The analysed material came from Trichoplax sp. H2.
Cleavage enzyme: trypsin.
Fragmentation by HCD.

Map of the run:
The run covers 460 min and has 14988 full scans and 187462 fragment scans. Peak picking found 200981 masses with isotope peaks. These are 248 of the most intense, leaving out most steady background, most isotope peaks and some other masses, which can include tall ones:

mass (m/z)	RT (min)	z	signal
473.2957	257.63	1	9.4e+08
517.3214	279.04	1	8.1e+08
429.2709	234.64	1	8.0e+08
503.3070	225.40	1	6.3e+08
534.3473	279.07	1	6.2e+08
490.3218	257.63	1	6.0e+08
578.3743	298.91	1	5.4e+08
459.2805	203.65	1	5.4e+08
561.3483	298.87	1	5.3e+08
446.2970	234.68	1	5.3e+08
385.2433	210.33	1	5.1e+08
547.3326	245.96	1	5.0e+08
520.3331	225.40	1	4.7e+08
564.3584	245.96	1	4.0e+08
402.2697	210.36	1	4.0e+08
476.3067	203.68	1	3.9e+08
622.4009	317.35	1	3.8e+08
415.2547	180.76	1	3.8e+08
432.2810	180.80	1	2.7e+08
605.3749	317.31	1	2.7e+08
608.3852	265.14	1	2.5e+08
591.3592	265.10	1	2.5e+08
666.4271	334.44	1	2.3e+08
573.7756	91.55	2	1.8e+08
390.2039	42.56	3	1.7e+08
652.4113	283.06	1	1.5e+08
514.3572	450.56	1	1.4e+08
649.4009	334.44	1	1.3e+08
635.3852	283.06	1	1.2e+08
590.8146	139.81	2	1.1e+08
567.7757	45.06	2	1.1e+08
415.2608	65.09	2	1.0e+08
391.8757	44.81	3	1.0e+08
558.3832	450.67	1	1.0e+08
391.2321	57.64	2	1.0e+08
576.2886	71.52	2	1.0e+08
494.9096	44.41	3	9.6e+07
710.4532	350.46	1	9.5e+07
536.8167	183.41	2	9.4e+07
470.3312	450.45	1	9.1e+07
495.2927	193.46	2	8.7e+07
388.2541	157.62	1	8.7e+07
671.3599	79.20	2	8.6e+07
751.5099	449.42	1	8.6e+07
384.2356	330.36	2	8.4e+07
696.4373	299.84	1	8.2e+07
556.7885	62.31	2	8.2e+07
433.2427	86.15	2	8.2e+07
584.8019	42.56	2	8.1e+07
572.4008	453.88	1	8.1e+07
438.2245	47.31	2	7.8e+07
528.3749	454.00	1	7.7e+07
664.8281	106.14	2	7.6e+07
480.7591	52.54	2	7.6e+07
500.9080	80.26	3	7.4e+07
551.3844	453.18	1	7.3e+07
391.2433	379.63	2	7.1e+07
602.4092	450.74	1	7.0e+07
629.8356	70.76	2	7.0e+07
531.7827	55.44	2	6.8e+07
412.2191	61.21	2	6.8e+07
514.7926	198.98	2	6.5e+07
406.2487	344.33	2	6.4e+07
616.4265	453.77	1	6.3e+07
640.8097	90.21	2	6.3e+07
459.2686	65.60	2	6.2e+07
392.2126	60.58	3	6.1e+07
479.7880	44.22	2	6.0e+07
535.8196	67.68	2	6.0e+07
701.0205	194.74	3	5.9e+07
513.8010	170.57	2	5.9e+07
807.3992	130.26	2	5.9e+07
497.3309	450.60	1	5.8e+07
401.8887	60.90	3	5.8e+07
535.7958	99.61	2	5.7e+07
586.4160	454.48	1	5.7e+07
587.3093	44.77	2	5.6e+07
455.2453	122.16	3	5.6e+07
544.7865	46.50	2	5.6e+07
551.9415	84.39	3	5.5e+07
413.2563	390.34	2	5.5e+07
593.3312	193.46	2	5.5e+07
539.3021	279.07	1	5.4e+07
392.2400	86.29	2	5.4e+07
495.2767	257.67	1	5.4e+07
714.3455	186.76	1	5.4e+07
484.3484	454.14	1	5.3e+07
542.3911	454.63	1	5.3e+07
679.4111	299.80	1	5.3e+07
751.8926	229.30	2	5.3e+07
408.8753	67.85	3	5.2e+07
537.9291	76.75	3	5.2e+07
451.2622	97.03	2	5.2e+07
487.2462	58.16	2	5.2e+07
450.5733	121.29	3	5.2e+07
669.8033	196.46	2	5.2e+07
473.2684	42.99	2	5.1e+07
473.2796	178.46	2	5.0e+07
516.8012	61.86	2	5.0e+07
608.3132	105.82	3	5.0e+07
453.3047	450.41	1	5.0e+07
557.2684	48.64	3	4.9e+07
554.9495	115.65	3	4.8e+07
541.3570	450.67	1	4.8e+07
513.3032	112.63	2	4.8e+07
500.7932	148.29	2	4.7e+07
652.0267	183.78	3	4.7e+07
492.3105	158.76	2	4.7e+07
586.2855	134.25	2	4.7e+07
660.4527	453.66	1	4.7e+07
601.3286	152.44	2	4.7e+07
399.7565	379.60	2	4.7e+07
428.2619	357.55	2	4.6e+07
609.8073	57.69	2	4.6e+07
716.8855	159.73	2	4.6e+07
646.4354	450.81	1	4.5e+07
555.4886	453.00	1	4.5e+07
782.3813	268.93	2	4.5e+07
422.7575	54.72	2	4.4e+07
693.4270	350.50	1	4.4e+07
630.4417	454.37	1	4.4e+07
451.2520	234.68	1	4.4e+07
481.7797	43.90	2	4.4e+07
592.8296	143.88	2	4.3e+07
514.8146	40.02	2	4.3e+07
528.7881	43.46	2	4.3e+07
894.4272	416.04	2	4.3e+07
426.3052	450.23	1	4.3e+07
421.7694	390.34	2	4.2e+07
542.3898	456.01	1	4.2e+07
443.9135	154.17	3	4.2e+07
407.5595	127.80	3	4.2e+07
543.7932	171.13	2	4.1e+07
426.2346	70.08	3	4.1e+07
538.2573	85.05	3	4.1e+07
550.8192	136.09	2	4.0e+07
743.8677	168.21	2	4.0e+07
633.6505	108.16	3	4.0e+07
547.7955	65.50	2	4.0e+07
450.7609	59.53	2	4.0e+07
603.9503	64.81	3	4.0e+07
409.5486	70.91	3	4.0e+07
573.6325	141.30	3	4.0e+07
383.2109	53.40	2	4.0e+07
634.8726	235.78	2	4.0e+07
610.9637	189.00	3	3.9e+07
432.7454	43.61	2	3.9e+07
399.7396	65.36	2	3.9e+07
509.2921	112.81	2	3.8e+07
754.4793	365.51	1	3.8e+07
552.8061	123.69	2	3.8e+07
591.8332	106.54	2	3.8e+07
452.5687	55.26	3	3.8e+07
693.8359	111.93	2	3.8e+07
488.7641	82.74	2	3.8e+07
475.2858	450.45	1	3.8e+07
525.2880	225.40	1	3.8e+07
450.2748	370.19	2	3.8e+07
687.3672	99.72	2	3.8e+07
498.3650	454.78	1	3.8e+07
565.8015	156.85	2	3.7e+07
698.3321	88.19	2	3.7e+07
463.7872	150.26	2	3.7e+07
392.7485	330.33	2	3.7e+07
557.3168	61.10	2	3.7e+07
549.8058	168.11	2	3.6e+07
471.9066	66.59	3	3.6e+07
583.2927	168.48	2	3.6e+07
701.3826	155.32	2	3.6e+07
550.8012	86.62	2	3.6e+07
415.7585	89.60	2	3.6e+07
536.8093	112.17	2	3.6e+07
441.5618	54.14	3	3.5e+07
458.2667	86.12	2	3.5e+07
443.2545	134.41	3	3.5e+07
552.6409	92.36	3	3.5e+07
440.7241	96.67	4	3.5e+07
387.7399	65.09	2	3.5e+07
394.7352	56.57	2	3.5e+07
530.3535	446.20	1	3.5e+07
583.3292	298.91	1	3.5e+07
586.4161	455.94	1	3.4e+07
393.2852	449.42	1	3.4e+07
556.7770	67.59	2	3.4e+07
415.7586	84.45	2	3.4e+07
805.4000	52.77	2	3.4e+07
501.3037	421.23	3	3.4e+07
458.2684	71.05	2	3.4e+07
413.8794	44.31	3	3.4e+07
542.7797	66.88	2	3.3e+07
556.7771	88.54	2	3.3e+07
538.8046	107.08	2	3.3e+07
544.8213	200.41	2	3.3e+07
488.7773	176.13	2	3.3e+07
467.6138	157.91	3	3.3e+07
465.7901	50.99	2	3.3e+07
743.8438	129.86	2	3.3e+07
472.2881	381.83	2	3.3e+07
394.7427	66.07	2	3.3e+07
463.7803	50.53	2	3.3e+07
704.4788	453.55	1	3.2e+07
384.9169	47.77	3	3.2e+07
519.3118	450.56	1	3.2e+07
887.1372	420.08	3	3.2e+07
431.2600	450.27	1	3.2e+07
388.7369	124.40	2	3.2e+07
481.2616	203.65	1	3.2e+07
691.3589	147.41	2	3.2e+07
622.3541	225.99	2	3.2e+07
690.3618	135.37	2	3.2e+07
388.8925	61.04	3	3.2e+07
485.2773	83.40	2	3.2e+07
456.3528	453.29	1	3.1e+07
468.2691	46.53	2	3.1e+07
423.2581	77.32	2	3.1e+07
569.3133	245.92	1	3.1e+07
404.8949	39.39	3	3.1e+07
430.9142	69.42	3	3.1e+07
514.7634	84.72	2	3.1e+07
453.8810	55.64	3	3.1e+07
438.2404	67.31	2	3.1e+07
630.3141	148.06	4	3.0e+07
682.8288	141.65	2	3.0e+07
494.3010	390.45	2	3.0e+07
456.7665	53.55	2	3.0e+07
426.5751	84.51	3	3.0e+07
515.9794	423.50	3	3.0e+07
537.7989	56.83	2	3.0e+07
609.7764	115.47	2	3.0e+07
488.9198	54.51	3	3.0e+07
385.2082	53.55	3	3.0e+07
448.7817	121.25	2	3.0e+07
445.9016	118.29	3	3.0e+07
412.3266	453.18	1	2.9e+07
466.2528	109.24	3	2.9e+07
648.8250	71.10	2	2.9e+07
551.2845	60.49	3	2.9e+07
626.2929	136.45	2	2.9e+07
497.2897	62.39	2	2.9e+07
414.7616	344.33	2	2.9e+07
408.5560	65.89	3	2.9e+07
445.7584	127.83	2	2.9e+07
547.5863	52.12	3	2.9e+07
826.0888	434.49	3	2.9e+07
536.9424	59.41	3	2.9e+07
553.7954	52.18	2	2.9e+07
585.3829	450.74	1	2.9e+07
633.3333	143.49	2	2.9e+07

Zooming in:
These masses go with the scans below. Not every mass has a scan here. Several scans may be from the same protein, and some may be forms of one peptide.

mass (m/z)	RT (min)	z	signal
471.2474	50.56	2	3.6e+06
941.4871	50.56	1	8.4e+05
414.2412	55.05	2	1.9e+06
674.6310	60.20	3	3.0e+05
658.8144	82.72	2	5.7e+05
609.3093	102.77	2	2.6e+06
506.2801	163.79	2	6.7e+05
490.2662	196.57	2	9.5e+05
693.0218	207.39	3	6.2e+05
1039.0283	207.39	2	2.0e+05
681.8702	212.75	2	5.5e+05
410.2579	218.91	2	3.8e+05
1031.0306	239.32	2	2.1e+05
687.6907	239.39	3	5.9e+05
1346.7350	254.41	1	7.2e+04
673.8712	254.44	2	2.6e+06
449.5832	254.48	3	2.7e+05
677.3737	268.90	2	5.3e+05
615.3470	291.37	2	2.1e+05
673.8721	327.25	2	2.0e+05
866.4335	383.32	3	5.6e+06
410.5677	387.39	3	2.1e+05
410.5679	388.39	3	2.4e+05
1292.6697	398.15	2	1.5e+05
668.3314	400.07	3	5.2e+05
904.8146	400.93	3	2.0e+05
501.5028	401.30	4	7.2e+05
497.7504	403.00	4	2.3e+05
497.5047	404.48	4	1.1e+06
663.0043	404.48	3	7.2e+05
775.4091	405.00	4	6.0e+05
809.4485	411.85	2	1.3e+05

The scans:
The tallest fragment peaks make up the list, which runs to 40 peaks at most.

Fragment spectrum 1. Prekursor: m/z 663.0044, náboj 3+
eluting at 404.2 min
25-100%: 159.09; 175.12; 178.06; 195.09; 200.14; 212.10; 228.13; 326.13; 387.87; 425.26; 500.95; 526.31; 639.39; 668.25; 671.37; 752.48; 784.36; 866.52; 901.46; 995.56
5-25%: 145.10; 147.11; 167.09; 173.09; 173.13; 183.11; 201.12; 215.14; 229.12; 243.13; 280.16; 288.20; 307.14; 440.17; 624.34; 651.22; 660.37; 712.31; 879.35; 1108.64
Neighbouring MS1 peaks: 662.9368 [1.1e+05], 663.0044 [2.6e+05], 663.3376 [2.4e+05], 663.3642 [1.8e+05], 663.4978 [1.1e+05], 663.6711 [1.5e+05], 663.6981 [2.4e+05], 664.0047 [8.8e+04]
Candidate: GHMNNNPNLENLLTHIR (prob. 99%)
From: 60S acidic ribosomal protein P0 (TRIADDRAFT_63360, B3S429, Trichoplax adhaerens)
Ion assignments:
- y(1)+, 175.12
- y(2)+, 288.20
- y(3)+, 425.26
- y(4)+, 526.31
- y(5)+, 639.39
- y(6)+, 752.48
- y(7)+, 866.52
- y(8)+, 995.56
- y(9)+, 1108.64
- y(11)++, 660.37
- b(2)+, 195.09
- b(3)+, 326.13
- b(4)+, 440.17
- b(6)+, 668.25
- b(8)+, 879.35
- b(6)-NH3+, 651.22
- a(2)+, 167.09
- internal NL-CO, 200.14
- internal NP, 212.10
- internal LT, 215.14
- internal NL, 228.13
- internal LE, 243.13

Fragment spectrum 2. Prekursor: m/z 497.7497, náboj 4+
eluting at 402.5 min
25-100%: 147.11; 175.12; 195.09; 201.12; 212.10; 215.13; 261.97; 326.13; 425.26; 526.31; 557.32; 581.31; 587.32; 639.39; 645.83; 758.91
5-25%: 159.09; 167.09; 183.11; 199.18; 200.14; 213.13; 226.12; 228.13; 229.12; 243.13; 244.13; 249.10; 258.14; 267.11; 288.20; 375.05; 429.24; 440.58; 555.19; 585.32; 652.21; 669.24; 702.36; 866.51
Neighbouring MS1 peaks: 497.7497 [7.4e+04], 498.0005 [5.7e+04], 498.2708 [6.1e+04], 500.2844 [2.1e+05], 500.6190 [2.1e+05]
Compared with scan 1, this peptide measures about 0.98 Da heavier. The peaks in common include scan 1's b(2)+, b(3)+, y(1)+, y(2)+, y(3)+, y(4)+, y(5)+ and y(7)+. Shifted by that mass: scan 1's b(6)+ to 669.24.
Candidate: GHMNN[Deamidated]NPNLENLLTHIR (prob. 55%) / GHMN[Deamidated]NNPNLENLLTHIR (prob. 40%)
Same sequence; the site is what is uncertain.
From: 60S acidic ribosomal protein P0 (TRIADDRAFT_63360, B3S429, Trichoplax adhaerens)
Ion assignments, assuming the first:
- y(1)+, 175.12
- y(2)+, 288.20
- y(3)+, 425.26
- y(3)++, 213.13
- y(4)+, 526.31
- y(5)+, 639.39
- y(7)+, 866.51
- y(11)+++, 440.58
- b(2)+, 195.09
- b(3)+, 326.13
- b(5)+, 555.19
- b(6)+, 669.24
- b(6)-NH3+, 652.21
- a(2)+, 167.09

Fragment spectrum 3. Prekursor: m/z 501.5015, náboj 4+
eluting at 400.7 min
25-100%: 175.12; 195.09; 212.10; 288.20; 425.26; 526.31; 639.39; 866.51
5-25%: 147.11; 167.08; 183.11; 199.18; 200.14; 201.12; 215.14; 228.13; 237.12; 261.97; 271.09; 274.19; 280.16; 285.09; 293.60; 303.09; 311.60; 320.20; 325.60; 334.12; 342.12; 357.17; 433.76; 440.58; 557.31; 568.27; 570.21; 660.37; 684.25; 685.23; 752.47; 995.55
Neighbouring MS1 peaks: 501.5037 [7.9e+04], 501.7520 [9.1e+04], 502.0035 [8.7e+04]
Against scan 1, this peptide measures about 15.99 Da heavier. The peaks in common include scan 1's y(2)+, y(3)+, y(4)+, y(5)+, y(6)+, y(7)+, y(8)+ and y(11)++. Moved by the same mass: scan 1's b(6)+ to 684.25.
Candidate: GHM[Oxidation]NNNPNLENLLTHIR (prob. 99%)
From: 60S acidic ribosomal protein P0 (TRIADDRAFT_63360, B3S429, Trichoplax adhaerens)
Ion assignments:
- y(1)+, 175.12
- y(2)+, 288.20
- y(3)+, 425.26
- y(4)+, 526.31
- y(5)+, 639.39
- y(5)++, 320.20
- y(6)+, 752.47
- y(7)+, 866.51
- y(7)++, 433.76
- y(8)+, 995.55
- y(11)++, 660.37
- y(11)+++, 440.58
- b(2)+, 195.09
- b(3)+, 342.12
- b(5)+, 570.21
- b(6)+, 684.25
- b(6)-NH3++, 334.12
- internal NL-CO, 200.14
- internal NP, 212.10
- internal LT, 215.14
- internal NL, 228.13
- internal NLE, 357.17
- internal PNLEN, 568.27

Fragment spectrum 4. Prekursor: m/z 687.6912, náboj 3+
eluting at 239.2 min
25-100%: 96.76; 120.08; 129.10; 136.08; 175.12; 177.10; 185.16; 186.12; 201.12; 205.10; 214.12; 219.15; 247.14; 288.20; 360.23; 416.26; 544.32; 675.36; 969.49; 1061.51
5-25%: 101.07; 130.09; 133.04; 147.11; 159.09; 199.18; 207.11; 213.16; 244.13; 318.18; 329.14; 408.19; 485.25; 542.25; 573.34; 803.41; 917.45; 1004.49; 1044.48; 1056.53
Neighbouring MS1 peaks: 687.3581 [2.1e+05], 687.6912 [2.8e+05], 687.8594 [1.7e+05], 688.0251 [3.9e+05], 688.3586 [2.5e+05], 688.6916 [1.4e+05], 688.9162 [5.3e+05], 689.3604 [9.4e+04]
Candidate: VFIVNVDNVGSNQMQQIR (prob. 99%)
From: 60S acidic ribosomal protein P0 (TRIADDRAFT_63360, B3S429, Trichoplax adhaerens)
Ion assignments:
- y(1)+, 175.12
- y(2)+, 288.20
- y(3)+, 416.26
- y(4)+, 544.32
- y(5)+, 675.36
- y(6)+, 803.41
- y(7)+, 917.45
- y(8)+, 1004.49
- y(9)+, 1061.51
- b(2)+, 247.14
- b(3)+, 360.23
- b(5)+, 573.34
- y(9)-NH3+, 1044.48
- a(2)+, 219.15
- internal IV-CO, 185.16
- internal VN-CO, 186.12
- internal IV, 213.16
- internal VN, 214.12
- internal VGS, 244.13
- internal NVD, 329.14
- immonium Q, 101.07
- immonium F, 120.08

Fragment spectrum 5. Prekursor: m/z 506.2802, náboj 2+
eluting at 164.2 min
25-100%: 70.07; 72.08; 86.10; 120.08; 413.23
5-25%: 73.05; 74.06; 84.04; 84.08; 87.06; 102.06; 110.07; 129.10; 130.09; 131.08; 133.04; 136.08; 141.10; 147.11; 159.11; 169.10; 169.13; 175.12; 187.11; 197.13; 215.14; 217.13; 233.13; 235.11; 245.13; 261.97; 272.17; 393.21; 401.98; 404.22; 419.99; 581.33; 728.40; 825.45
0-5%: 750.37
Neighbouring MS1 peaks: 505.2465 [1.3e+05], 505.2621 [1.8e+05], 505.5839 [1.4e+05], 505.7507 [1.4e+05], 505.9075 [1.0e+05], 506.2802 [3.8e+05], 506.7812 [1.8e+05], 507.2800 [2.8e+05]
Candidate: VSPFTYGLK (prob. 99%)
From: 60S acidic ribosomal protein P0 (TRIADDRAFT_63360, B3S429, Trichoplax adhaerens)
Ion assignments:
- y(1)+, 147.11
- y(5)+, 581.33
- y(6)+, 728.40
- y(7)+, 825.45
- y(7)++, 413.23
- b(2)+, 187.11
- y(1)-H2O+, 129.10
- y(1)-NH3+, 130.09
- y(7)-H2O++, 404.22
- b(2)-H2O+, 169.10
- a(2)+, 159.11
- internal PF-CO, 217.13
- internal PF, 245.13
- immonium P, 70.07
- immonium V, 72.08
- immonium T, 74.06
- immonium K-NH3, 84.08
- immonium L/I, 86.10
- immonium F, 120.08
- immonium Y, 136.08

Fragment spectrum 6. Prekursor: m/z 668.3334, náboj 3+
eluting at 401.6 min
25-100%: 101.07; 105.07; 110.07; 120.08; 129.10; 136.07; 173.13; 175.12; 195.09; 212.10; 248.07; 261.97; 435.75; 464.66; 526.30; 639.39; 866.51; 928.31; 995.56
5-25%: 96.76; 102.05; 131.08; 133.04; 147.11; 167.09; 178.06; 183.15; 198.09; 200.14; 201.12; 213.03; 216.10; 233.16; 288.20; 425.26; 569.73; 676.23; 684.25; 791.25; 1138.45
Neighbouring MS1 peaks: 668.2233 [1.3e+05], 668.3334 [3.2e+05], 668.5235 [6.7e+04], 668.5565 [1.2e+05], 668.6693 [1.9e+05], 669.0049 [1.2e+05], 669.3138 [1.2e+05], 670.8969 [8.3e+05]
Same neutral mass as scan 3, at another charge. Shared peaks include scan 3's b(6)+, y(1)+, y(2)+, y(3)+, y(4)+, y(5)+, y(7)+ and y(8)+.
Candidate: GHM[Oxidation]NNNPNLENLLTHIR (prob. 99%)
From: 60S acidic ribosomal protein P0 (TRIADDRAFT_63360, B3S429, Trichoplax adhaerens)
Ion assignments:
- y(1)+, 175.12
- y(2)+, 288.20
- y(3)+, 425.26
- y(4)+, 526.30
- y(5)+, 639.39
- y(7)+, 866.51
- y(8)+, 995.56
- b(2)+, 195.09
- b(6)+, 684.25
- a(2)+, 167.09
- immonium E, 102.05
- immonium H, 110.07

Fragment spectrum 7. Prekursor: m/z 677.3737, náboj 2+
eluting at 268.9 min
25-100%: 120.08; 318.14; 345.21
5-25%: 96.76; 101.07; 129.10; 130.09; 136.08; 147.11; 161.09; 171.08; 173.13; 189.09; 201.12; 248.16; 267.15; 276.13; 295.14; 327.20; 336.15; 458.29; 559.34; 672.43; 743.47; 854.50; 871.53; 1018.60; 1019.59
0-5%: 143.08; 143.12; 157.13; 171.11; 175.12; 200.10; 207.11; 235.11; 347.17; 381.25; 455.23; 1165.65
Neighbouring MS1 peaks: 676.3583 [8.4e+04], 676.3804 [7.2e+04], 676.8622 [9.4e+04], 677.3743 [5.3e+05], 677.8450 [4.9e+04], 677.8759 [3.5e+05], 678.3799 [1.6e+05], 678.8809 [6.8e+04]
Candidate: TSFFQALTIPTK (prob. 99%)
From: 60S acidic ribosomal protein P0 (TRIADDRAFT_63360, B3S429, Trichoplax adhaerens)
Ion assignments:
- y(1)+, 147.11
- y(2)+, 248.16
- y(3)+, 345.21
- y(4)+, 458.29
- y(5)+, 559.34
- y(6)+, 672.43
- y(7)+, 743.47
- y(8)+, 871.53
- y(9)+, 1018.60
- y(10)+, 1165.65
- b(2)+, 189.09
- b(3)+, 336.15
- y(1)-H2O+, 129.10
- y(1)-NH3+, 130.09
- y(3)-H2O+, 327.20
- y(8)-NH3+, 854.50
- b(2)-H2O+, 171.08
- b(3)-H2O+, 318.14
- a(2)+, 161.09
- internal QA, 200.10
- internal SF-CO, 207.11
- internal SF, 235.11
- internal FF-CO, 267.15
- internal FQ, 276.13
- internal FF, 295.14
- internal FQA, 347.17
- immonium Q, 101.07
- immonium F, 120.08

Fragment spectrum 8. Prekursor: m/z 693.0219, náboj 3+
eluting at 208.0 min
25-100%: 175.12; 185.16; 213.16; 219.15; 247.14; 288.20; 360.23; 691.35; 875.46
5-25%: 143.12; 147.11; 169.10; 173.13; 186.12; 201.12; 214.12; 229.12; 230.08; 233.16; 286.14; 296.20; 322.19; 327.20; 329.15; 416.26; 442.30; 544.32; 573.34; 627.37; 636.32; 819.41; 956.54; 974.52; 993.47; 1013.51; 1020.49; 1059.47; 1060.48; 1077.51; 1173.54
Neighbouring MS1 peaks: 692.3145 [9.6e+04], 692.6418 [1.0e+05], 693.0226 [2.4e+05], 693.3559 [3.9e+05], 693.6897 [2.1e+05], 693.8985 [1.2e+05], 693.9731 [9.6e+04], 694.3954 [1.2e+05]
Against scan 4, the neutral mass is about 15.99 Da heavier. The peaks in common include scan 4's b(2)+, b(3)+, b(5)+, y(1)+, y(2)+, y(3)+ and y(4)+. Shifted by that mass: scan 4's y(5)+ to 691.35, y(6)+ to 819.41, y(8)+ to 1020.49, y(9)+ to 1077.51.
Candidate: VFIVNVDNVGSNQM[Oxidation]QQIR (prob. 99%)
From: 60S acidic ribosomal protein P0 (TRIADDRAFT_63360, B3S429, Trichoplax adhaerens)
Ion assignments:
- y(1)+, 175.12
- y(2)+, 288.20
- y(3)+, 416.26
- y(4)+, 544.32
- y(5)+, 691.35
- y(6)+, 819.41
- y(8)+, 1020.49
- y(9)+, 1077.51
- b(2)+, 247.14
- b(3)+, 360.23
- b(5)+, 573.34
- y(9)-CH4SO+, 1013.51
- y(9)-NH3+, 1060.48
- a(2)+, 219.15
- internal IV-CO, 185.16
- internal VN-CO, 186.12
- internal IV, 213.16
- internal VN, 214.12
- internal DN, 230.08
- internal IVN, 327.20
- internal NVD, 329.15

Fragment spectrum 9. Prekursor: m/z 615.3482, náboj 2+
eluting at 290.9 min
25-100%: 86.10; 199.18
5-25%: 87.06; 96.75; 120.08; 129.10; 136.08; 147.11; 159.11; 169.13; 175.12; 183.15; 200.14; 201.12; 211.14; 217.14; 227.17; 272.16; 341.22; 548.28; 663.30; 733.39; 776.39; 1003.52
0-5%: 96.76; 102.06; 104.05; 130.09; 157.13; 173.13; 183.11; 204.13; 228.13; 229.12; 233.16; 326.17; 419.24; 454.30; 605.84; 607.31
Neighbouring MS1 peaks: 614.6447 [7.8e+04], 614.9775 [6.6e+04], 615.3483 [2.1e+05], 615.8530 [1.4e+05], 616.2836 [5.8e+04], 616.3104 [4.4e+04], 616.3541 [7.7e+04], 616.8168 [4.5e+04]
Candidate: LINLLDEFPR (prob. 99%)
From: 60S acidic ribosomal protein P0 (TRIADDRAFT_63360, B3S429, Trichoplax adhaerens)
Ion assignments:
- y(1)+, 175.12
- y(3)+, 419.24
- y(4)+, 548.28
- y(5)+, 663.30
- y(6)+, 776.39
- y(8)+, 1003.52
- b(2)+, 227.17
- b(3)+, 341.22
- b(4)+, 454.30
- a(2)+, 199.18
- internal IN-CO, 200.14
- internal LD-CO, 201.12
- internal IN, 228.13
- internal LD, 229.12
- immonium L/I, 86.10
- immonium N, 87.06
- immonium E, 102.06
- immonium F, 120.08

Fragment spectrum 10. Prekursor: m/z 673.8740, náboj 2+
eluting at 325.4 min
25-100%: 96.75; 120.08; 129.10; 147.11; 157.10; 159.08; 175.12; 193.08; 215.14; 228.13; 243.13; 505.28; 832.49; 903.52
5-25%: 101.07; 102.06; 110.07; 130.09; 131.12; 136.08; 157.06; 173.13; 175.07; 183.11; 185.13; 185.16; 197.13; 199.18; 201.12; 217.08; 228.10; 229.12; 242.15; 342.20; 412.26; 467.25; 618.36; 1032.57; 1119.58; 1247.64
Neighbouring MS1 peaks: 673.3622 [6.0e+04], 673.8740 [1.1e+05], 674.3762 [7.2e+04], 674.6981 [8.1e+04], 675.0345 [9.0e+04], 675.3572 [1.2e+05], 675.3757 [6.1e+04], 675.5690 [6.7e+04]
Candidate: VGASEATLLNMLK (prob. 99%)
From: 60S acidic ribosomal protein P0 (TRIADDRAFT_63360, B3S429, Trichoplax adhaerens)
Ion assignments:
- y(1)+, 147.11
- y(4)+, 505.28
- y(5)+, 618.36
- y(7)+, 832.49
- y(8)+, 903.52
- y(9)+, 1032.57
- y(12)+, 1247.64
- b(2)+, 157.10
- b(3)+, 228.13
- y(1)-NH3+, 130.09
- a(2)+, 129.10
- internal AS, 159.08
- internal TL-H2O, 197.13
- internal TL, 215.14
- internal SE, 217.08
- immonium E, 102.06

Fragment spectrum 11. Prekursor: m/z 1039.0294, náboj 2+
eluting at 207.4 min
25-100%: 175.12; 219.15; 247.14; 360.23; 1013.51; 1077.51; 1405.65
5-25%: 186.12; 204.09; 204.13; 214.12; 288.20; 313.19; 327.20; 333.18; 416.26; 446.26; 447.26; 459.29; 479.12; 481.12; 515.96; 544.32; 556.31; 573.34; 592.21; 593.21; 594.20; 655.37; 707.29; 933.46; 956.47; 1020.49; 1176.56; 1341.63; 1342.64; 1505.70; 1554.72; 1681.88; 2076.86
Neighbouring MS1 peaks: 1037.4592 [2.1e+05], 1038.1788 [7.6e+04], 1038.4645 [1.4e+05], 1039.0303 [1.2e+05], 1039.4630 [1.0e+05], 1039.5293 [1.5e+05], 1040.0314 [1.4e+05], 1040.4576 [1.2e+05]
Same neutral mass as scan 8, in a different charge state. Shared peaks include that scan's b(3)+, b(5)+, y(1)+, y(2)+, y(3)+, y(4)+, y(8)+ and y(9)+.
Candidate: VFIVNVDNVGSNQM[Oxidation]QQIR (prob. 99%)
From: 60S acidic ribosomal protein P0 (TRIADDRAFT_63360, B3S429, Trichoplax adhaerens)
Ion assignments:
- y(1)+, 175.12
- y(2)+, 288.20
- y(3)+, 416.26
- y(4)+, 544.32
- y(7)+, 933.46
- y(8)+, 1020.49
- y(9)+, 1077.51
- y(10)+, 1176.56
- y(12)+, 1405.65
- b(2)+, 247.14
- b(3)+, 360.23
- b(4)+, 459.29
- b(5)+, 573.34
- y(9)-CH4SO+, 1013.51
- b(5)-NH3+, 556.31
- a(2)+, 219.15
- internal VN-CO, 186.12
- internal VN, 214.12
- internal VNV, 313.19
- internal IVN, 327.20

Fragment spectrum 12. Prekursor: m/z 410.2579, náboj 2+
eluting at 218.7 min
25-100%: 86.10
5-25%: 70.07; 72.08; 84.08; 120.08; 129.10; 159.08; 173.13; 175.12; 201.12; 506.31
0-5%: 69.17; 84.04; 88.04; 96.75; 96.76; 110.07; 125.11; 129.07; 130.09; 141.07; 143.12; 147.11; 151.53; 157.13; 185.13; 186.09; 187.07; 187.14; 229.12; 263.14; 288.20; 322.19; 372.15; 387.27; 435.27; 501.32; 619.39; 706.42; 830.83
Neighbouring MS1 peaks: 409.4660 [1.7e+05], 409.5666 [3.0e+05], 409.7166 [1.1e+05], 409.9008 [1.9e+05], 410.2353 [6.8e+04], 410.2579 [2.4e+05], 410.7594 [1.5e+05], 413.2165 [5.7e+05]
Candidate: LSLALFR (prob. 99%)
From: DSBA-like thioredoxin domain-containing protein (TRIADDRAFT_56055, B3RTU9, Trichoplax adhaerens)
Ion assignments:
- y(1)+, 175.12
- y(2)+, 322.19
- y(3)+, 435.27
- y(4)+, 506.31
- y(5)+, 619.39
- y(6)+, 706.42
- b(2)+, 201.12
- a(2)+, 173.13
- internal LA-CO, 157.13
- internal LA, 185.13
- immonium L/I, 86.10
- immonium F, 120.08

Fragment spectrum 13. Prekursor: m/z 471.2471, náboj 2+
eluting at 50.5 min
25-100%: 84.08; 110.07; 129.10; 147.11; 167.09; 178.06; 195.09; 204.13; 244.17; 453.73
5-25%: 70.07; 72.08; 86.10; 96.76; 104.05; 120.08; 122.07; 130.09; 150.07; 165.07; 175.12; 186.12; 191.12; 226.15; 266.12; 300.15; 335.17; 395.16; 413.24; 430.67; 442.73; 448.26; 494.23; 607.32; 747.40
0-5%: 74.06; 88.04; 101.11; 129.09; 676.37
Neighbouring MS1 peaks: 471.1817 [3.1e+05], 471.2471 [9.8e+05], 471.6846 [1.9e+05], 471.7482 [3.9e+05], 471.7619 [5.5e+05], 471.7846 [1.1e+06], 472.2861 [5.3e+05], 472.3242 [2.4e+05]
Candidate: GHAEVLMGK (prob. 99%)
From: 60S acidic ribosomal protein P0 (TRIADDRAFT_63360, B3S429, Trichoplax adhaerens)
Ion assignments:
- y(1)+, 147.11
- y(2)+, 204.13
- y(3)+, 335.17
- y(4)+, 448.26
- y(6)+, 676.37
- y(7)+, 747.40
- y(8)++, 442.73
- b(2)+, 195.09
- b(3)+, 266.12
- b(4)+, 395.16
- b(5)+, 494.23
- b(6)+, 607.32
- y(1)-H2O+, 129.10
- y(1)-NH3+, 130.09
- y(2)-H2O+, 186.12
- a(2)+, 167.09
- internal AEV, 300.15
- internal AEVL, 413.24
- immonium V, 72.08
- immonium K-NH3, 84.08
- immonium L/I, 86.10
- immonium K, 101.11
- immonium M, 104.05
- immonium H, 110.07

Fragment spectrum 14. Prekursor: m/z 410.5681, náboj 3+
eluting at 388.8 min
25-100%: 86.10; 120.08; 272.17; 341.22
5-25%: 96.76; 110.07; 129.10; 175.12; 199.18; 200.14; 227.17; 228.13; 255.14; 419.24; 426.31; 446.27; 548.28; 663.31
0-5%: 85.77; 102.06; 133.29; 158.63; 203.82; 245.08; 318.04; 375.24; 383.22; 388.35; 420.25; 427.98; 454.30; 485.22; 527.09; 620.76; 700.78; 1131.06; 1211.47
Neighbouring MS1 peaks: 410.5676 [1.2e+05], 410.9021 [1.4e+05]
The same neutral mass as scan 9, in a different charge state, but 98 min later. Recurring here: that scan's b(2)+, b(3)+, b(4)+, y(1)+, y(3)+, y(4)+ and y(5)+.
Candidate: LINLLDEFPR (prob. 99%)
From: 60S acidic ribosomal protein P0 (TRIADDRAFT_63360, B3S429, Trichoplax adhaerens)
Ion assignments:
- y(1)+, 175.12
- y(2)+, 272.17
- y(3)+, 419.24
- y(4)+, 548.28
- y(5)+, 663.31
- b(2)+, 227.17
- b(3)+, 341.22
- b(4)+, 454.30
- y(2)-NH3+, 255.14
- a(2)+, 199.18
- a(4)+, 426.31
- internal IN-CO, 200.14
- internal IN, 228.13
- internal DE, 245.08
- immonium L/I, 86.10
- immonium E, 102.06
- immonium F, 120.08

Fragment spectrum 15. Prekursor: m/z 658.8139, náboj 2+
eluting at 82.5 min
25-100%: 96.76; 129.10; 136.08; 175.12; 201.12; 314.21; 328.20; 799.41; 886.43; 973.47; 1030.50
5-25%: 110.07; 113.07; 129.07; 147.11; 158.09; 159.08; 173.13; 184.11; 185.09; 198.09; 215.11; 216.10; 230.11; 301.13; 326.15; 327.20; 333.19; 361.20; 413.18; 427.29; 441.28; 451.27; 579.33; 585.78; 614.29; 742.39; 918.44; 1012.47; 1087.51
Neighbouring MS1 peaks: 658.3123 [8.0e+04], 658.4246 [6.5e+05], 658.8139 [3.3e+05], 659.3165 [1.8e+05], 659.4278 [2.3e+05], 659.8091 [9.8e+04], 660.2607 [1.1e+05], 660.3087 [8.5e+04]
Candidate: AGTGGSSGYQYLR (prob. 99%)
From: Tryptophan 2,3-dioxygenase (TRIADDRAFT_25841, B3RXF3, Trichoplax adhaerens)
Ion assignments:
- y(1)+, 175.12
- y(3)+, 451.27
- y(4)+, 579.33
- y(5)+, 742.39
- y(6)+, 799.41
- y(7)+, 886.43
- y(8)+, 973.47
- y(9)+, 1030.50
- y(10)+, 1087.51
- b(2)+, 129.07
- b(3)+, 230.11
- y(1)-NH3+, 158.09
- y(9)-H2O+, 1012.47
- y(11)-H2O++, 585.78
- y(12)-H2O++, 614.29
- b(5)-H2O+, 326.15
- b(6)-H2O+, 413.18
- internal GT, 159.08
- internal GTG-H2O, 198.09
- internal GTG, 216.10
- immonium Y, 136.08

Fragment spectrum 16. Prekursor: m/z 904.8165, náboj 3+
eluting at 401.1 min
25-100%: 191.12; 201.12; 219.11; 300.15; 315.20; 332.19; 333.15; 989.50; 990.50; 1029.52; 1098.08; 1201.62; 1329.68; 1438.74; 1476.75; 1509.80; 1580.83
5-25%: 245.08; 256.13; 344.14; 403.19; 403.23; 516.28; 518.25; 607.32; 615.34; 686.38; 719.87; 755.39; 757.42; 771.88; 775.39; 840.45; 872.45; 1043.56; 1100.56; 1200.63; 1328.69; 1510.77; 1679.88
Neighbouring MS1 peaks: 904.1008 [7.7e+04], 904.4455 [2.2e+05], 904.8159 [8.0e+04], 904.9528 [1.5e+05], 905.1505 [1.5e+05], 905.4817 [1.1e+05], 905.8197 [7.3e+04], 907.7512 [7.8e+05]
Candidate: AFLADPSAFIVAAPVAAAGEAEEAKPAK (prob. 90%)
From: 60S acidic ribosomal protein P0 (TRIADDRAFT_63360, B3S429, Trichoplax adhaerens)
Ion assignments:
- y(3)+, 315.20
- y(10)+, 1029.52
- y(11)+, 1100.56
- y(15)+, 1438.74
- y(15)++, 719.87
- y(16)+, 1509.80
- y(16)++, 755.39
- y(17)+, 1580.83
- y(18)+, 1679.88
- y(18)++, 840.45
- y(23)++, 1098.08
- b(2)+, 219.11
- b(3)+, 332.19
- b(4)+, 403.23
- b(5)+, 518.25
- y(2)-NH3+, 201.12
- a(2)+, 191.12
- internal PSA, 256.13
- internal LAD, 300.15
- internal PSAF, 403.19
- internal PSAFI, 516.28
- internal PSAFIV, 615.34

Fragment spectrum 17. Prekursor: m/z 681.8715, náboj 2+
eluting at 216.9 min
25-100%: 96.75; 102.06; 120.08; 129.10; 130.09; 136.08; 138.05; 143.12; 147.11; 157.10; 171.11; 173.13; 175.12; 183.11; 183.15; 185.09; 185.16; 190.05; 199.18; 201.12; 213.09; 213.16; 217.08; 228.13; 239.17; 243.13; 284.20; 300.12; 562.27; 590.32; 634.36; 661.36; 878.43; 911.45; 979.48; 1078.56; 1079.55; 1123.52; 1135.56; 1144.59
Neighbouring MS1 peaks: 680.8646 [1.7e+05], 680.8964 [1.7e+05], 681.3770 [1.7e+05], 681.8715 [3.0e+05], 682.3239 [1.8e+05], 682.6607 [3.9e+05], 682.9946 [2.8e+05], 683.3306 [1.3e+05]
Against scan 10, the neutral mass is about 15.99 Da heavier. The peaks in common include scan 10's b(2)+, b(3)+ and y(1)+. Shifted by that mass: that scan's y(5)+ to 634.36.
Candidate: VGASEATLLNM[Oxidation]LK (prob. 75%)
From: 60S acidic ribosomal protein P0 (TRIADDRAFT_63360, B3S429, Trichoplax adhaerens), if the peptide is right
Ion assignments:
- y(1)+, 147.11
- y(5)+, 634.36
- b(2)+, 157.10
- b(3)+, 228.13
- y(1)-NH3+, 130.09
- a(2)+, 129.10
- immonium E, 102.06

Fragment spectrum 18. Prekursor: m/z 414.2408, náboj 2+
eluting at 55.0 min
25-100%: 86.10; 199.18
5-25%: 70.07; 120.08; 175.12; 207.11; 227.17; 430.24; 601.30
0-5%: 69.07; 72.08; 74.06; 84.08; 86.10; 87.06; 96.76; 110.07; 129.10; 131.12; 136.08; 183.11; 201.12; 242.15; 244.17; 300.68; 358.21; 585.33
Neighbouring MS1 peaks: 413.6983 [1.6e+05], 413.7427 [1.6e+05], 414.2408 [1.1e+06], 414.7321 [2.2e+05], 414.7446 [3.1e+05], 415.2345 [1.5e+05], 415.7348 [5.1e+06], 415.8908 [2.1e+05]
Candidate: ILGNPSAR (prob. 90%)
From: DSBA-like thioredoxin domain-containing protein (TRIADDRAFT_56055, B3RTU9, Trichoplax adhaerens)
Ion assignments:
- y(1)+, 175.12
- y(4)+, 430.24
- y(6)+, 601.30
- b(2)+, 227.17
- y(4)-NH3++, 207.11
- a(2)+, 199.18
- immonium P, 70.07
- immonium L/I, 86.10
- immonium N, 87.06

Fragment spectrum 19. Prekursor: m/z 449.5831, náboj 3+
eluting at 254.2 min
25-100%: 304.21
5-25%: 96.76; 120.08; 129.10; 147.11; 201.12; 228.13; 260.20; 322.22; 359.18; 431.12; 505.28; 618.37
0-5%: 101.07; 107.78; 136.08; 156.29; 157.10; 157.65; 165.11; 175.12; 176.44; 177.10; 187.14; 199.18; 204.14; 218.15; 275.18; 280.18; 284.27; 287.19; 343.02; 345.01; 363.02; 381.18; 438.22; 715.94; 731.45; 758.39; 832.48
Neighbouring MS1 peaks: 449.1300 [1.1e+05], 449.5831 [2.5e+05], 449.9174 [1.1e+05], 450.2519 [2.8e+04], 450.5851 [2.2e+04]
The same neutral mass as scan 10, at another charge, but 71 min earlier. Recurring here: that scan's b(2)+, b(3)+, y(1)+, y(4)+ and y(5)+.
Candidate: VGASEATLLNMLK (prob. 99%)
From: 60S acidic ribosomal protein P0 (TRIADDRAFT_63360, B3S429, Trichoplax adhaerens)
Ion assignments:
- y(1)+, 147.11
- y(2)+, 260.20
- y(4)+, 505.28
- y(5)+, 618.37
- y(6)+, 731.45
- b(2)+, 157.10
- b(3)+, 228.13
- a(2)+, 129.10
- internal LNM, 359.18

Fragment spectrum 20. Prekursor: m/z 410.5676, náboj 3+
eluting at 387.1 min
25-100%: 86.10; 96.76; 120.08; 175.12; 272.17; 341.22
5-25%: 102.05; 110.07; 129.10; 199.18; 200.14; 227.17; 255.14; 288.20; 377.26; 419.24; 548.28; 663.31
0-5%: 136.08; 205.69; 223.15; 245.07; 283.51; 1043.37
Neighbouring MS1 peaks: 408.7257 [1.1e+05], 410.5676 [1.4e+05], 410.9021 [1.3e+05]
The same neutral mass as scan 9, at another charge, but 96 min later. Shared peaks include that scan's b(2)+, b(3)+, y(1)+, y(3)+, y(4)+ and y(5)+.
Candidate: LINLLDEFPR (prob. 99%)
From: 60S acidic ribosomal protein P0 (TRIADDRAFT_63360, B3S429, Trichoplax adhaerens)
Ion assignments:
- y(1)+, 175.12
- y(2)+, 272.17
- y(3)+, 419.24
- y(4)+, 548.28
- y(5)+, 663.31
- b(2)+, 227.17
- b(3)+, 341.22
- y(2)-NH3+, 255.14
- a(2)+, 199.18
- internal DE, 245.07
- immonium L/I, 86.10
- immonium E, 102.05
- immonium F, 120.08

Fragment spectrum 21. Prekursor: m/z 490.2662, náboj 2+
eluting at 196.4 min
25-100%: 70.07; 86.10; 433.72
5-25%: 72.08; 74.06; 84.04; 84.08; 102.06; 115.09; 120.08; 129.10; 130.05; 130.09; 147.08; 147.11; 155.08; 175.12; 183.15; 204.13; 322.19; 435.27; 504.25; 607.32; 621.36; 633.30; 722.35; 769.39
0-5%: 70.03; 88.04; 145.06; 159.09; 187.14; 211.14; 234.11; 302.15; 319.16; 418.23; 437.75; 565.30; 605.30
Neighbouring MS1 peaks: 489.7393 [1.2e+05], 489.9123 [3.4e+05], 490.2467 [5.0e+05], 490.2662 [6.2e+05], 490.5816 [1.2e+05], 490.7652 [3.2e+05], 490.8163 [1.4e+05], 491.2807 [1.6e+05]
Candidate: LPGFFVDGK (prob. 99%)
From: DSBA-like thioredoxin domain-containing protein (TRIADDRAFT_56055, B3RTU9, Trichoplax adhaerens)
Ion assignments:
- y(1)+, 147.11
- y(2)+, 204.13
- y(3)+, 319.16
- y(4)+, 418.23
- y(5)+, 565.30
- y(7)+, 769.39
- y(8)++, 433.72
- b(2)+, 211.14
- y(1)-H2O+, 129.10
- y(1)-NH3+, 130.09
- a(2)+, 183.15
- internal PG, 155.08
- internal PGF, 302.15
- immonium P, 70.07
- immonium V, 72.08
- immonium K-NH3, 84.08
- immonium L/I, 86.10
- immonium D, 88.04
- immonium F, 120.08

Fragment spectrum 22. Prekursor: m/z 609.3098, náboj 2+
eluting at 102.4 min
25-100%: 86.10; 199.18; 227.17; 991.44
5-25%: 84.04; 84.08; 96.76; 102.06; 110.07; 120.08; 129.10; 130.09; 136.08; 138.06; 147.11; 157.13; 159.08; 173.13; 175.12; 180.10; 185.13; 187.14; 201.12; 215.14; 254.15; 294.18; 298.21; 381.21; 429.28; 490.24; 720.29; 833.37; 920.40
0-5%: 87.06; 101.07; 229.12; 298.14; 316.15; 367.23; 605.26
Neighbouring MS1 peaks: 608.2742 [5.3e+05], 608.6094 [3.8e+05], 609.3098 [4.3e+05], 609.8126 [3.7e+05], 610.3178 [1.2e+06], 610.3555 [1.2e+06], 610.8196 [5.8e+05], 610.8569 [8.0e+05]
Candidate: LLASIDDNSNR (prob. 99%)
From: DSBA-like thioredoxin domain-containing protein (TRIADDRAFT_56055, B3RTU9, Trichoplax adhaerens)
Ion assignments:
- y(1)+, 175.12
- y(4)+, 490.24
- y(5)+, 605.26
- y(6)+, 720.29
- y(7)+, 833.37
- y(8)+, 920.40
- y(9)+, 991.44
- b(2)+, 227.17
- b(3)+, 298.21
- b(4)-H2O+, 367.23
- a(2)+, 199.18
- internal LA-CO, 157.13
- internal AS, 159.08
- internal SI-CO, 173.13
- internal LA, 185.13
- internal SI, 201.12
- internal ID, 229.12
- internal SID-H2O, 298.14
- internal SID, 316.15
- immonium L/I, 86.10
- immonium N, 87.06

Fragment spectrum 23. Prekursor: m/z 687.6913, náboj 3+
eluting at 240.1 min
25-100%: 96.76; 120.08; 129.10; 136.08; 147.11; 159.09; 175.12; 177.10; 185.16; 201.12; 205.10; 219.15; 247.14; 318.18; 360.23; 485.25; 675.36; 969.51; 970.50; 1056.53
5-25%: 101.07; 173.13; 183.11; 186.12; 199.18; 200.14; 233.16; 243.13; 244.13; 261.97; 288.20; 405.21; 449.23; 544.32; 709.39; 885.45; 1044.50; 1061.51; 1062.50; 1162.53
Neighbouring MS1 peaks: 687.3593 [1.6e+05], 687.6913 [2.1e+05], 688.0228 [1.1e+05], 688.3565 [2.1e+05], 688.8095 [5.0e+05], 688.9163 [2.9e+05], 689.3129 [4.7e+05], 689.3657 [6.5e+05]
The same precursor as scan 4. The peaks in common include scan 4's b(2)+, b(3)+, y(1)+, y(2)+, y(4)+, y(5)+ and y(9)+.
Candidate: VFIVNVDNVGSNQMQQIR (prob. 90%)
From: 60S acidic ribosomal protein P0 (TRIADDRAFT_63360, B3S429, Trichoplax adhaerens)
Ion assignments:
- y(1)+, 175.12
- y(2)+, 288.20
- y(4)+, 544.32
- y(5)+, 675.36
- y(9)+, 1061.51
- b(2)+, 247.14
- b(3)+, 360.23
- a(2)+, 219.15
- internal VGS, 244.13
- immonium Q, 101.07
- immonium F, 120.08
Probable co-eluting peptide: GFISPYFINTSK (2+, m/z 687.36): y(1)+ 147.11, b(2)+ 205.10, b(3)+ 318.18, b(4)+ 405.21, y(4)+ 449.23, y(8)+ 969.51, y(9)+ 1056.53

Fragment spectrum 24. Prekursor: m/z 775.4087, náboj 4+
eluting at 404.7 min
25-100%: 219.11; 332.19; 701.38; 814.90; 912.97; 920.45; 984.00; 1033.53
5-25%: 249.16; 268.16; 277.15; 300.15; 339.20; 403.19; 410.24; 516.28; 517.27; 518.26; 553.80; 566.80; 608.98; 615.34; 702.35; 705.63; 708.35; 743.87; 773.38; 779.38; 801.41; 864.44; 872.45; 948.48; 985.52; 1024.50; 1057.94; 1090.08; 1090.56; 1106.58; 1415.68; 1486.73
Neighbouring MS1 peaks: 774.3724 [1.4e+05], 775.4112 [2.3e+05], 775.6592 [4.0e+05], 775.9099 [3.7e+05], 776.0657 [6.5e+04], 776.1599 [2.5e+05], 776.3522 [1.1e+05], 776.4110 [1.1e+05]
Relative to scan 16, the neutral mass is about 386.18 Da heavier. Shared peaks include that scan's b(2)+, b(3)+ and b(5)+. Shifted by that mass, divided by the ion's charge: scan 16's y(3)+ to 701.38 (y(6)+ here), y(10)+ to 1415.68 (y(13)+ here), y(11)+ to 1486.73 (y(14)+ here), y(15)++ to 912.97 (y(18)++ here), y(16)++ to 948.48 (y(19)++ here).
Candidate: AFLADPSAFIVAAPVAAAGEAEEAKPAKEEK (prob. 99%)
From: 60S acidic ribosomal protein P0 (TRIADDRAFT_63360, B3S429, Trichoplax adhaerens)
Ion assignments:
- y(6)+, 701.38
- y(13)+, 1415.68
- y(13)++, 708.35
- y(14)+, 1486.73
- y(14)++, 743.87
- y(15)++, 779.38
- y(16)++, 814.90
- y(17)++, 864.44
- y(18)++, 912.97
- y(18)+++, 608.98
- y(19)++, 948.48
- y(20)++, 984.00
- y(22)++, 1090.08
- b(2)+, 219.11
- b(3)+, 332.19
- b(5)+, 518.26
- b(7)+, 702.35
- b(8)+, 773.38
- b(9)+, 920.45
- b(10)+, 1033.53
- internal APV, 268.16
- internal LAD, 300.15
- internal VAAP, 339.20
- internal PVAAA, 410.24
- internal PSAFI, 516.28
- internal PSAFIV, 615.34

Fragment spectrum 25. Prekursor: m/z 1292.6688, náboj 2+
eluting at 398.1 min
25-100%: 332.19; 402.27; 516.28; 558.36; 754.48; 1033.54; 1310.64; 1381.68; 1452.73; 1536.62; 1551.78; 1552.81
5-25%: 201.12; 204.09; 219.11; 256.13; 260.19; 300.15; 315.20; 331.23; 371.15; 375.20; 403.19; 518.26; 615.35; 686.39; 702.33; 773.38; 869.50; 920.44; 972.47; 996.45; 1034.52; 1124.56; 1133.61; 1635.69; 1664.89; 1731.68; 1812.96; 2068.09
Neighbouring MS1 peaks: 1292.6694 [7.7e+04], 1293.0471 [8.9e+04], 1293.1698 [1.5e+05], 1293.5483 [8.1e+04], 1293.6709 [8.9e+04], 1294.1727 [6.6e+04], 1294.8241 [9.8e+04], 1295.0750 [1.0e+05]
Compared with scan 16, the neutral mass is about 128.10 Da lighter. Recurring here: scan 16's b(2)+, b(3)+ and b(5)+. Shifted by that mass: scan 16's y(11)+ to 972.47 (y(10)+ here), y(15)+ to 1310.64 (y(14)+ here), y(16)+ to 1381.68 (y(15)+ here), y(17)+ to 1452.73 (y(16)+ here), y(18)+ to 1551.78 (y(17)+ here).
Candidate: AFLADPSAFIVAAPVAAAGEAEEAKPA (prob. 90%)
From: 60S acidic ribosomal protein P0 (TRIADDRAFT_63360, B3S429, Trichoplax adhaerens)
Ion assignments:
- y(3)+, 315.20
- y(10)+, 972.47
- y(14)+, 1310.64
- y(15)+, 1381.68
- y(16)+, 1452.73
- y(17)+, 1551.78
- y(18)+, 1664.89
- b(2)+, 219.11
- b(3)+, 332.19
- b(5)+, 518.26
- b(7)+, 702.33
- b(8)+, 773.38
- b(9)+, 920.44
- b(10)+, 1033.54
- internal PSA, 256.13
- internal LAD, 300.15
- internal ADPS, 371.15
- internal PSAFI, 516.28
- internal PSAFIV, 615.35

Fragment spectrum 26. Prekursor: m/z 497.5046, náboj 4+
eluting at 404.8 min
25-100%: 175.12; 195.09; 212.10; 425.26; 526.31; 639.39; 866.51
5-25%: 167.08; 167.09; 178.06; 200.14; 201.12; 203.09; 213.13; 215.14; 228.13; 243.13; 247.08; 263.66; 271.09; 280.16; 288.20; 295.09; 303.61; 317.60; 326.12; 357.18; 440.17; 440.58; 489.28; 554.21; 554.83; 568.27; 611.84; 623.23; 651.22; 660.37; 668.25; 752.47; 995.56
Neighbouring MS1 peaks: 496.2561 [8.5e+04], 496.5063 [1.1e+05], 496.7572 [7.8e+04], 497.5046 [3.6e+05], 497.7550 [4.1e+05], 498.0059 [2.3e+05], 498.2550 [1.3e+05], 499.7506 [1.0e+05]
The same neutral mass as scan 1, at another charge. The peaks in common include that scan's y(2)+, y(3)+, y(4)+, y(5)+, y(6)+, y(7)+, y(8)+ and y(11)++.
Candidate: GHMNNNPNLENLLTHIR (prob. 99%)
From: 60S acidic ribosomal protein P0 (TRIADDRAFT_63360, B3S429, Trichoplax adhaerens)
Ion assignments:
- y(1)+, 175.12
- y(2)+, 288.20
- y(3)+, 425.26
- y(3)++, 213.13
- y(4)+, 526.31
- y(4)++, 263.66
- y(5)+, 639.39
- y(6)+, 752.47
- y(7)+, 866.51
- y(8)+, 995.56
- y(9)++, 554.83
- y(10)++, 611.84
- y(11)++, 660.37
- y(11)+++, 440.58
- b(2)+, 195.09
- b(3)+, 326.12
- b(4)+, 440.17
- b(5)+, 554.21
- b(6)+, 668.25
- y(8)-H2O++, 489.28
- b(6)-NH3+, 651.22
- a(2)+, 167.09
- internal NL-CO, 200.14
- internal NP, 212.10
- internal LT, 215.14
- internal NL, 228.13
- internal LE, 243.13
- internal NLE, 357.18
- internal PNLEN, 568.27

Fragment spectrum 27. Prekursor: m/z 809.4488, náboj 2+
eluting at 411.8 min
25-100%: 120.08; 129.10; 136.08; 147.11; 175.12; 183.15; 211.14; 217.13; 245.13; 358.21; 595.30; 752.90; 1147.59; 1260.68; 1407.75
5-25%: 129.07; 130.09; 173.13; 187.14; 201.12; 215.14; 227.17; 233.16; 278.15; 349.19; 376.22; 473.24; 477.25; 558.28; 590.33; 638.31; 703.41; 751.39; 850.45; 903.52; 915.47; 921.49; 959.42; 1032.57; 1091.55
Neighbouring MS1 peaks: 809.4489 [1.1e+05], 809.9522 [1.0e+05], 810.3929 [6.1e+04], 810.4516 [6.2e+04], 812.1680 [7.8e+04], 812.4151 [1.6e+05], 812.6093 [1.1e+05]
Candidate: LLMDLESLLTKWR (prob. 90%)
From: Tryptophan 2,3-dioxygenase (TRIADDRAFT_25841, B3RXF3, Trichoplax adhaerens)
Ion assignments:
- y(1)+, 175.12
- y(4)+, 590.33
- y(5)+, 703.41
- y(7)+, 903.52
- y(8)+, 1032.57
- y(10)+, 1260.68
- y(12)++, 752.90
- b(2)+, 227.17
- b(3)+, 358.21
- b(4)+, 473.24
- b(8)+, 915.47

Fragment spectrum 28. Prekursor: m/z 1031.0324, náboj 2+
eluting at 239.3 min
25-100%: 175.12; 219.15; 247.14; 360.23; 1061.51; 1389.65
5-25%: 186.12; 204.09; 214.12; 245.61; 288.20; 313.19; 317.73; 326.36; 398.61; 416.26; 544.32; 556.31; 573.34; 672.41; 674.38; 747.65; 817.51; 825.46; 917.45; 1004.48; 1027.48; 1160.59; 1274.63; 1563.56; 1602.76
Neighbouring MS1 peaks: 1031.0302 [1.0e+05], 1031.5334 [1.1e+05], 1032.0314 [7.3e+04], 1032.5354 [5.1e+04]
The same neutral mass as scan 4, at another charge and at about the same time. The peaks in common include that scan's b(5)+, y(1)+, y(2)+, y(3)+, y(4)+, y(7)+, y(8)+ and y(9)+.
Candidate: VFIVNVDNVGSNQMQQIR (prob. 99%)
From: 60S acidic ribosomal protein P0 (TRIADDRAFT_63360, B3S429, Trichoplax adhaerens)
Ion assignments:
- y(1)+, 175.12
- y(2)+, 288.20
- y(3)+, 416.26
- y(4)+, 544.32
- y(7)+, 917.45
- y(8)+, 1004.48
- y(9)+, 1061.51
- y(10)+, 1160.59
- y(11)+, 1274.63
- y(12)+, 1389.65
- y(14)+, 1602.76
- b(2)+, 247.14
- b(3)+, 360.23
- b(5)+, 573.34
- b(6)+, 672.41
- b(5)-NH3+, 556.31
- a(2)+, 219.15
- internal VN-CO, 186.12
- internal VN, 214.12
- internal VNV, 313.19

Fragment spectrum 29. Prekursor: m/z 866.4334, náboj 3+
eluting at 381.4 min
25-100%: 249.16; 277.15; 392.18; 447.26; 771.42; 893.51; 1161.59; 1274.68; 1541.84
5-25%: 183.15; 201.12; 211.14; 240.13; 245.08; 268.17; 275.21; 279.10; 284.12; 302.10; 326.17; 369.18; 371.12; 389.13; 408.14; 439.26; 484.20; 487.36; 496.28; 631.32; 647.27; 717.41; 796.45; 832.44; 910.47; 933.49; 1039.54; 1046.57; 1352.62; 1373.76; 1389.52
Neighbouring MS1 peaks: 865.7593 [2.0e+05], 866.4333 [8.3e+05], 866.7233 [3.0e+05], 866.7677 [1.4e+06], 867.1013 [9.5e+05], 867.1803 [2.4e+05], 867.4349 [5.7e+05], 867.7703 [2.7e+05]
Candidate: IYDEGSIYDPAVLDITDDDIVKK (prob. 99%)
From: 60S acidic ribosomal protein P0 (TRIADDRAFT_63360, B3S429, Trichoplax adhaerens)
Ion assignments:
- y(2)+, 275.21
- y(4)+, 487.36
- y(6)+, 717.41
- y(7)+, 832.44
- y(8)+, 933.49
- y(9)+, 1046.57
- y(10)+, 1161.59
- y(11)+, 1274.68
- y(12)+, 1373.76
- y(14)+, 1541.84
- y(14)++, 771.42
- y(16)++, 910.47
- b(2)+, 277.15
- b(3)+, 392.18
- b(6)-H2O+, 647.27
- a(2)+, 249.16
- internal SI, 201.12
- internal DE, 245.08
- internal PAV, 268.17
- internal YD, 279.10
- internal DPA, 284.12
- internal DEG, 302.10
- internal DEGS, 389.13
- internal YDE, 408.14
- internal PAVLD, 496.28

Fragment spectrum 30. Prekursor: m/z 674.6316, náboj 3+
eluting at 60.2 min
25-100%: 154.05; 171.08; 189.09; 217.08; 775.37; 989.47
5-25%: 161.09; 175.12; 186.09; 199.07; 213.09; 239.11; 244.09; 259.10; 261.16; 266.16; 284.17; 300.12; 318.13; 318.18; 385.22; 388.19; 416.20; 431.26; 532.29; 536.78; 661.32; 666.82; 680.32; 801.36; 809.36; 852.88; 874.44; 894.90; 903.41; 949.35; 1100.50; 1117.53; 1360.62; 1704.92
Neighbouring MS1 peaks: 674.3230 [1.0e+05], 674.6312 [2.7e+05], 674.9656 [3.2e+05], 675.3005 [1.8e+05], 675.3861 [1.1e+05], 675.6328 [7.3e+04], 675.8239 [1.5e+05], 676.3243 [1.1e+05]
Candidate: SETSGNSGGQQDVNEFTHK (prob. 99%)
From: ubiquitinyl hydrolase 1 (TRIADDRAFT_55977, B3RTM4, Trichoplax adhaerens)
Ion assignments:
- y(2)+, 284.17
- y(3)+, 385.22
- y(4)+, 532.29
- y(5)+, 661.32
- y(6)+, 775.37
- y(6)++, 388.19
- y(7)+, 874.44
- y(8)+, 989.47
- y(9)+, 1117.53
- y(12)++, 680.32
- y(15)++, 809.36
- y(16)++, 852.88
- y(17)++, 903.41
- b(2)+, 217.08
- b(3)+, 318.13
- y(2)-H2O+, 266.16
- y(9)-NH3+, 1100.50
- y(17)-NH3++, 894.90
- b(2)-H2O+, 199.07
- b(3)-H2O+, 300.12
- a(2)+, 189.09
- internal GQ, 186.09
- internal TH, 239.11
- internal QD, 244.09
- internal SGN, 259.10

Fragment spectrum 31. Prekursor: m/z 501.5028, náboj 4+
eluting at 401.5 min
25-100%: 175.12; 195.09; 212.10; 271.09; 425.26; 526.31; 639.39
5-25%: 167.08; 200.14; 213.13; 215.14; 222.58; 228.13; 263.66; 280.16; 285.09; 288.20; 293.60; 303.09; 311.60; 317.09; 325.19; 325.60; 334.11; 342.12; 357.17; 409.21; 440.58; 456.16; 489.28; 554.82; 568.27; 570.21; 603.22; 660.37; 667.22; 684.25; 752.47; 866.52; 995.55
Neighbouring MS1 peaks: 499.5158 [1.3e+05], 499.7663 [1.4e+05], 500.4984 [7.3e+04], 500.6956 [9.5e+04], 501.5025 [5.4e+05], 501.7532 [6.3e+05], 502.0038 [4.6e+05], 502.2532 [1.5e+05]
Same neutral mass as scan 6, at another charge and at about the same time. The peaks in common include scan 6's b(6)+, y(1)+, y(2)+, y(3)+, y(4)+, y(5)+, y(7)+ and y(8)+.
Candidate: GHM[Oxidation]NNNPNLENLLTHIR (prob. 99%)
From: 60S acidic ribosomal protein P0 (TRIADDRAFT_63360, B3S429, Trichoplax adhaerens)
Ion assignments:
- y(1)+, 175.12
- y(2)+, 288.20
- y(3)+, 425.26
- y(3)++, 213.13
- y(4)+, 526.31
- y(4)++, 263.66
- y(5)+, 639.39
- y(6)+, 752.47
- y(7)+, 866.52
- y(8)+, 995.55
- y(9)++, 554.82
- y(11)++, 660.37
- y(11)+++, 440.58
- b(2)+, 195.09
- b(3)+, 342.12
- b(4)+, 456.16
- b(5)+, 570.21
- b(6)+, 684.25
- y(8)-H2O++, 489.28
- b(6)-NH3+, 667.22
- b(6)-NH3++, 334.11
- internal NL-CO, 200.14
- internal NP, 212.10
- internal LT, 215.14
- internal NL, 228.13
- internal PNL, 325.19
- internal NLE, 357.17
- internal PNLEN, 568.27

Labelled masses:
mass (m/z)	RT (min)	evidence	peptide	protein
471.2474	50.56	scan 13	GHAEVLMGK	60S acidic ribosomal protein P0 (B3S429)
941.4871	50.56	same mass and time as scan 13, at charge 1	GHAEVLMGK	60S acidic ribosomal protein P0 (B3S429)
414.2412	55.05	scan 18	ILGNPSAR	DSBA-like thioredoxin domain-containing protein (B3RTU9)
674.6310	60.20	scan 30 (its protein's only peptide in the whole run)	SETSGNSGGQQDVNEFTHK	ubiquitinyl hydrolase 1 (B3RTM4) (rests on one peptide)
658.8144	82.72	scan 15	AGTGGSSGYQYLR	Tryptophan 2,3-dioxygenase (B3RXF3)
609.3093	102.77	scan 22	LLASIDDNSNR	DSBA-like thioredoxin domain-containing protein (B3RTU9)
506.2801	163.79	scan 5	VSPFTYGLK	60S acidic ribosomal protein P0 (B3S429)
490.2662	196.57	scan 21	LPGFFVDGK	DSBA-like thioredoxin domain-containing protein (B3RTU9)
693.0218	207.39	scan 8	VFIVNVDNVGSNQM[Oxidation]QQIR	60S acidic ribosomal protein P0 (B3S429)
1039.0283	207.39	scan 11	VFIVNVDNVGSNQM[Oxidation]QQIR	60S acidic ribosomal protein P0 (B3S429)
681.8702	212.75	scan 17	VGASEATLLNM[Oxidation]LK (uncertain)	60S acidic ribosomal protein P0 (B3S429), if the peptide is right
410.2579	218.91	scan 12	LSLALFR	DSBA-like thioredoxin domain-containing protein (B3RTU9)
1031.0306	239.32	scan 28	VFIVNVDNVGSNQMQQIR	60S acidic ribosomal protein P0 (B3S429)
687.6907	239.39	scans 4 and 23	VFIVNVDNVGSNQMQQIR	60S acidic ribosomal protein P0 (B3S429)
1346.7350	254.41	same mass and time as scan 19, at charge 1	VGASEATLLNMLK	60S acidic ribosomal protein P0 (B3S429)
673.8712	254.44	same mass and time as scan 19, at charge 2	VGASEATLLNMLK	60S acidic ribosomal protein P0 (B3S429)
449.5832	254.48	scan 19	VGASEATLLNMLK	60S acidic ribosomal protein P0 (B3S429)
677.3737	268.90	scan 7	TSFFQALTIPTK	60S acidic ribosomal protein P0 (B3S429)
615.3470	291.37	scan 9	LINLLDEFPR	60S acidic ribosomal protein P0 (B3S429)
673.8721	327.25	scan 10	VGASEATLLNMLK	60S acidic ribosomal protein P0 (B3S429)
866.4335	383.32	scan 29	IYDEGSIYDPAVLDITDDDIVKK	60S acidic ribosomal protein P0 (B3S429)
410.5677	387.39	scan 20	LINLLDEFPR	60S acidic ribosomal protein P0 (B3S429)
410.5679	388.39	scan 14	LINLLDEFPR	60S acidic ribosomal protein P0 (B3S429)
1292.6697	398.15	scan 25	AFLADPSAFIVAAPVAAAGEAEEAKPA	60S acidic ribosomal protein P0 (B3S429)
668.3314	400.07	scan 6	GHM[Oxidation]NNNPNLENLLTHIR	60S acidic ribosomal protein P0 (B3S429)
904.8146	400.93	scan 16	AFLADPSAFIVAAPVAAAGEAEEAKPAK	60S acidic ribosomal protein P0 (B3S429)
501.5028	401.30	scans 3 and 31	GHM[Oxidation]NNNPNLENLLTHIR	60S acidic ribosomal protein P0 (B3S429)
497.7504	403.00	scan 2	GHMNN[Deamidated]NPNLENLLTHIR (site uncertain)	60S acidic ribosomal protein P0 (B3S429)
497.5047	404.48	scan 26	GHMNNNPNLENLLTHIR	60S acidic ribosomal protein P0 (B3S429)
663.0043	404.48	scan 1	GHMNNNPNLENLLTHIR	60S acidic ribosomal protein P0 (B3S429)
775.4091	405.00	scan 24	AFLADPSAFIVAAPVAAAGEAEEAKPAKEEK	60S acidic ribosomal protein P0 (B3S429)
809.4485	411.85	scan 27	LLMDLESLLTKWR	Tryptophan 2,3-dioxygenase (B3RXF3)

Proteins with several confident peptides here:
- Scans 1, 2, 3, 4, 5, 6, 7, 8, 9, 10, 11, 13, 14, 16, 19, 20, 23, 24, 25, 26, 28, 29 and 31: 11 peptides of 60S acidic ribosomal protein P0 (TRIADDRAFT_63360, B3S429, Trichoplax adhaerens). These scans cover residues 17-44, 49-57, 67-83, 135-146, 167-188, 192-214 and 267-297 of its 314 residues. Scan 17 may belong here too.
- Scans 12, 18, 21 and 22: 4 peptides of DSBA-like thioredoxin domain-containing protein (TRIADDRAFT_56055, B3RTU9, Trichoplax adhaerens). These scans cover residues 97-107, 110-116, 170-178 and 192-199 of its 348 residues.
- Scans 15 and 27: 2 peptides of Tryptophan 2,3-dioxygenase (TRIADDRAFT_25841, B3RXF3, Trichoplax adhaerens). These scans cover residues 247-259 and 274-286 of its 330 residues.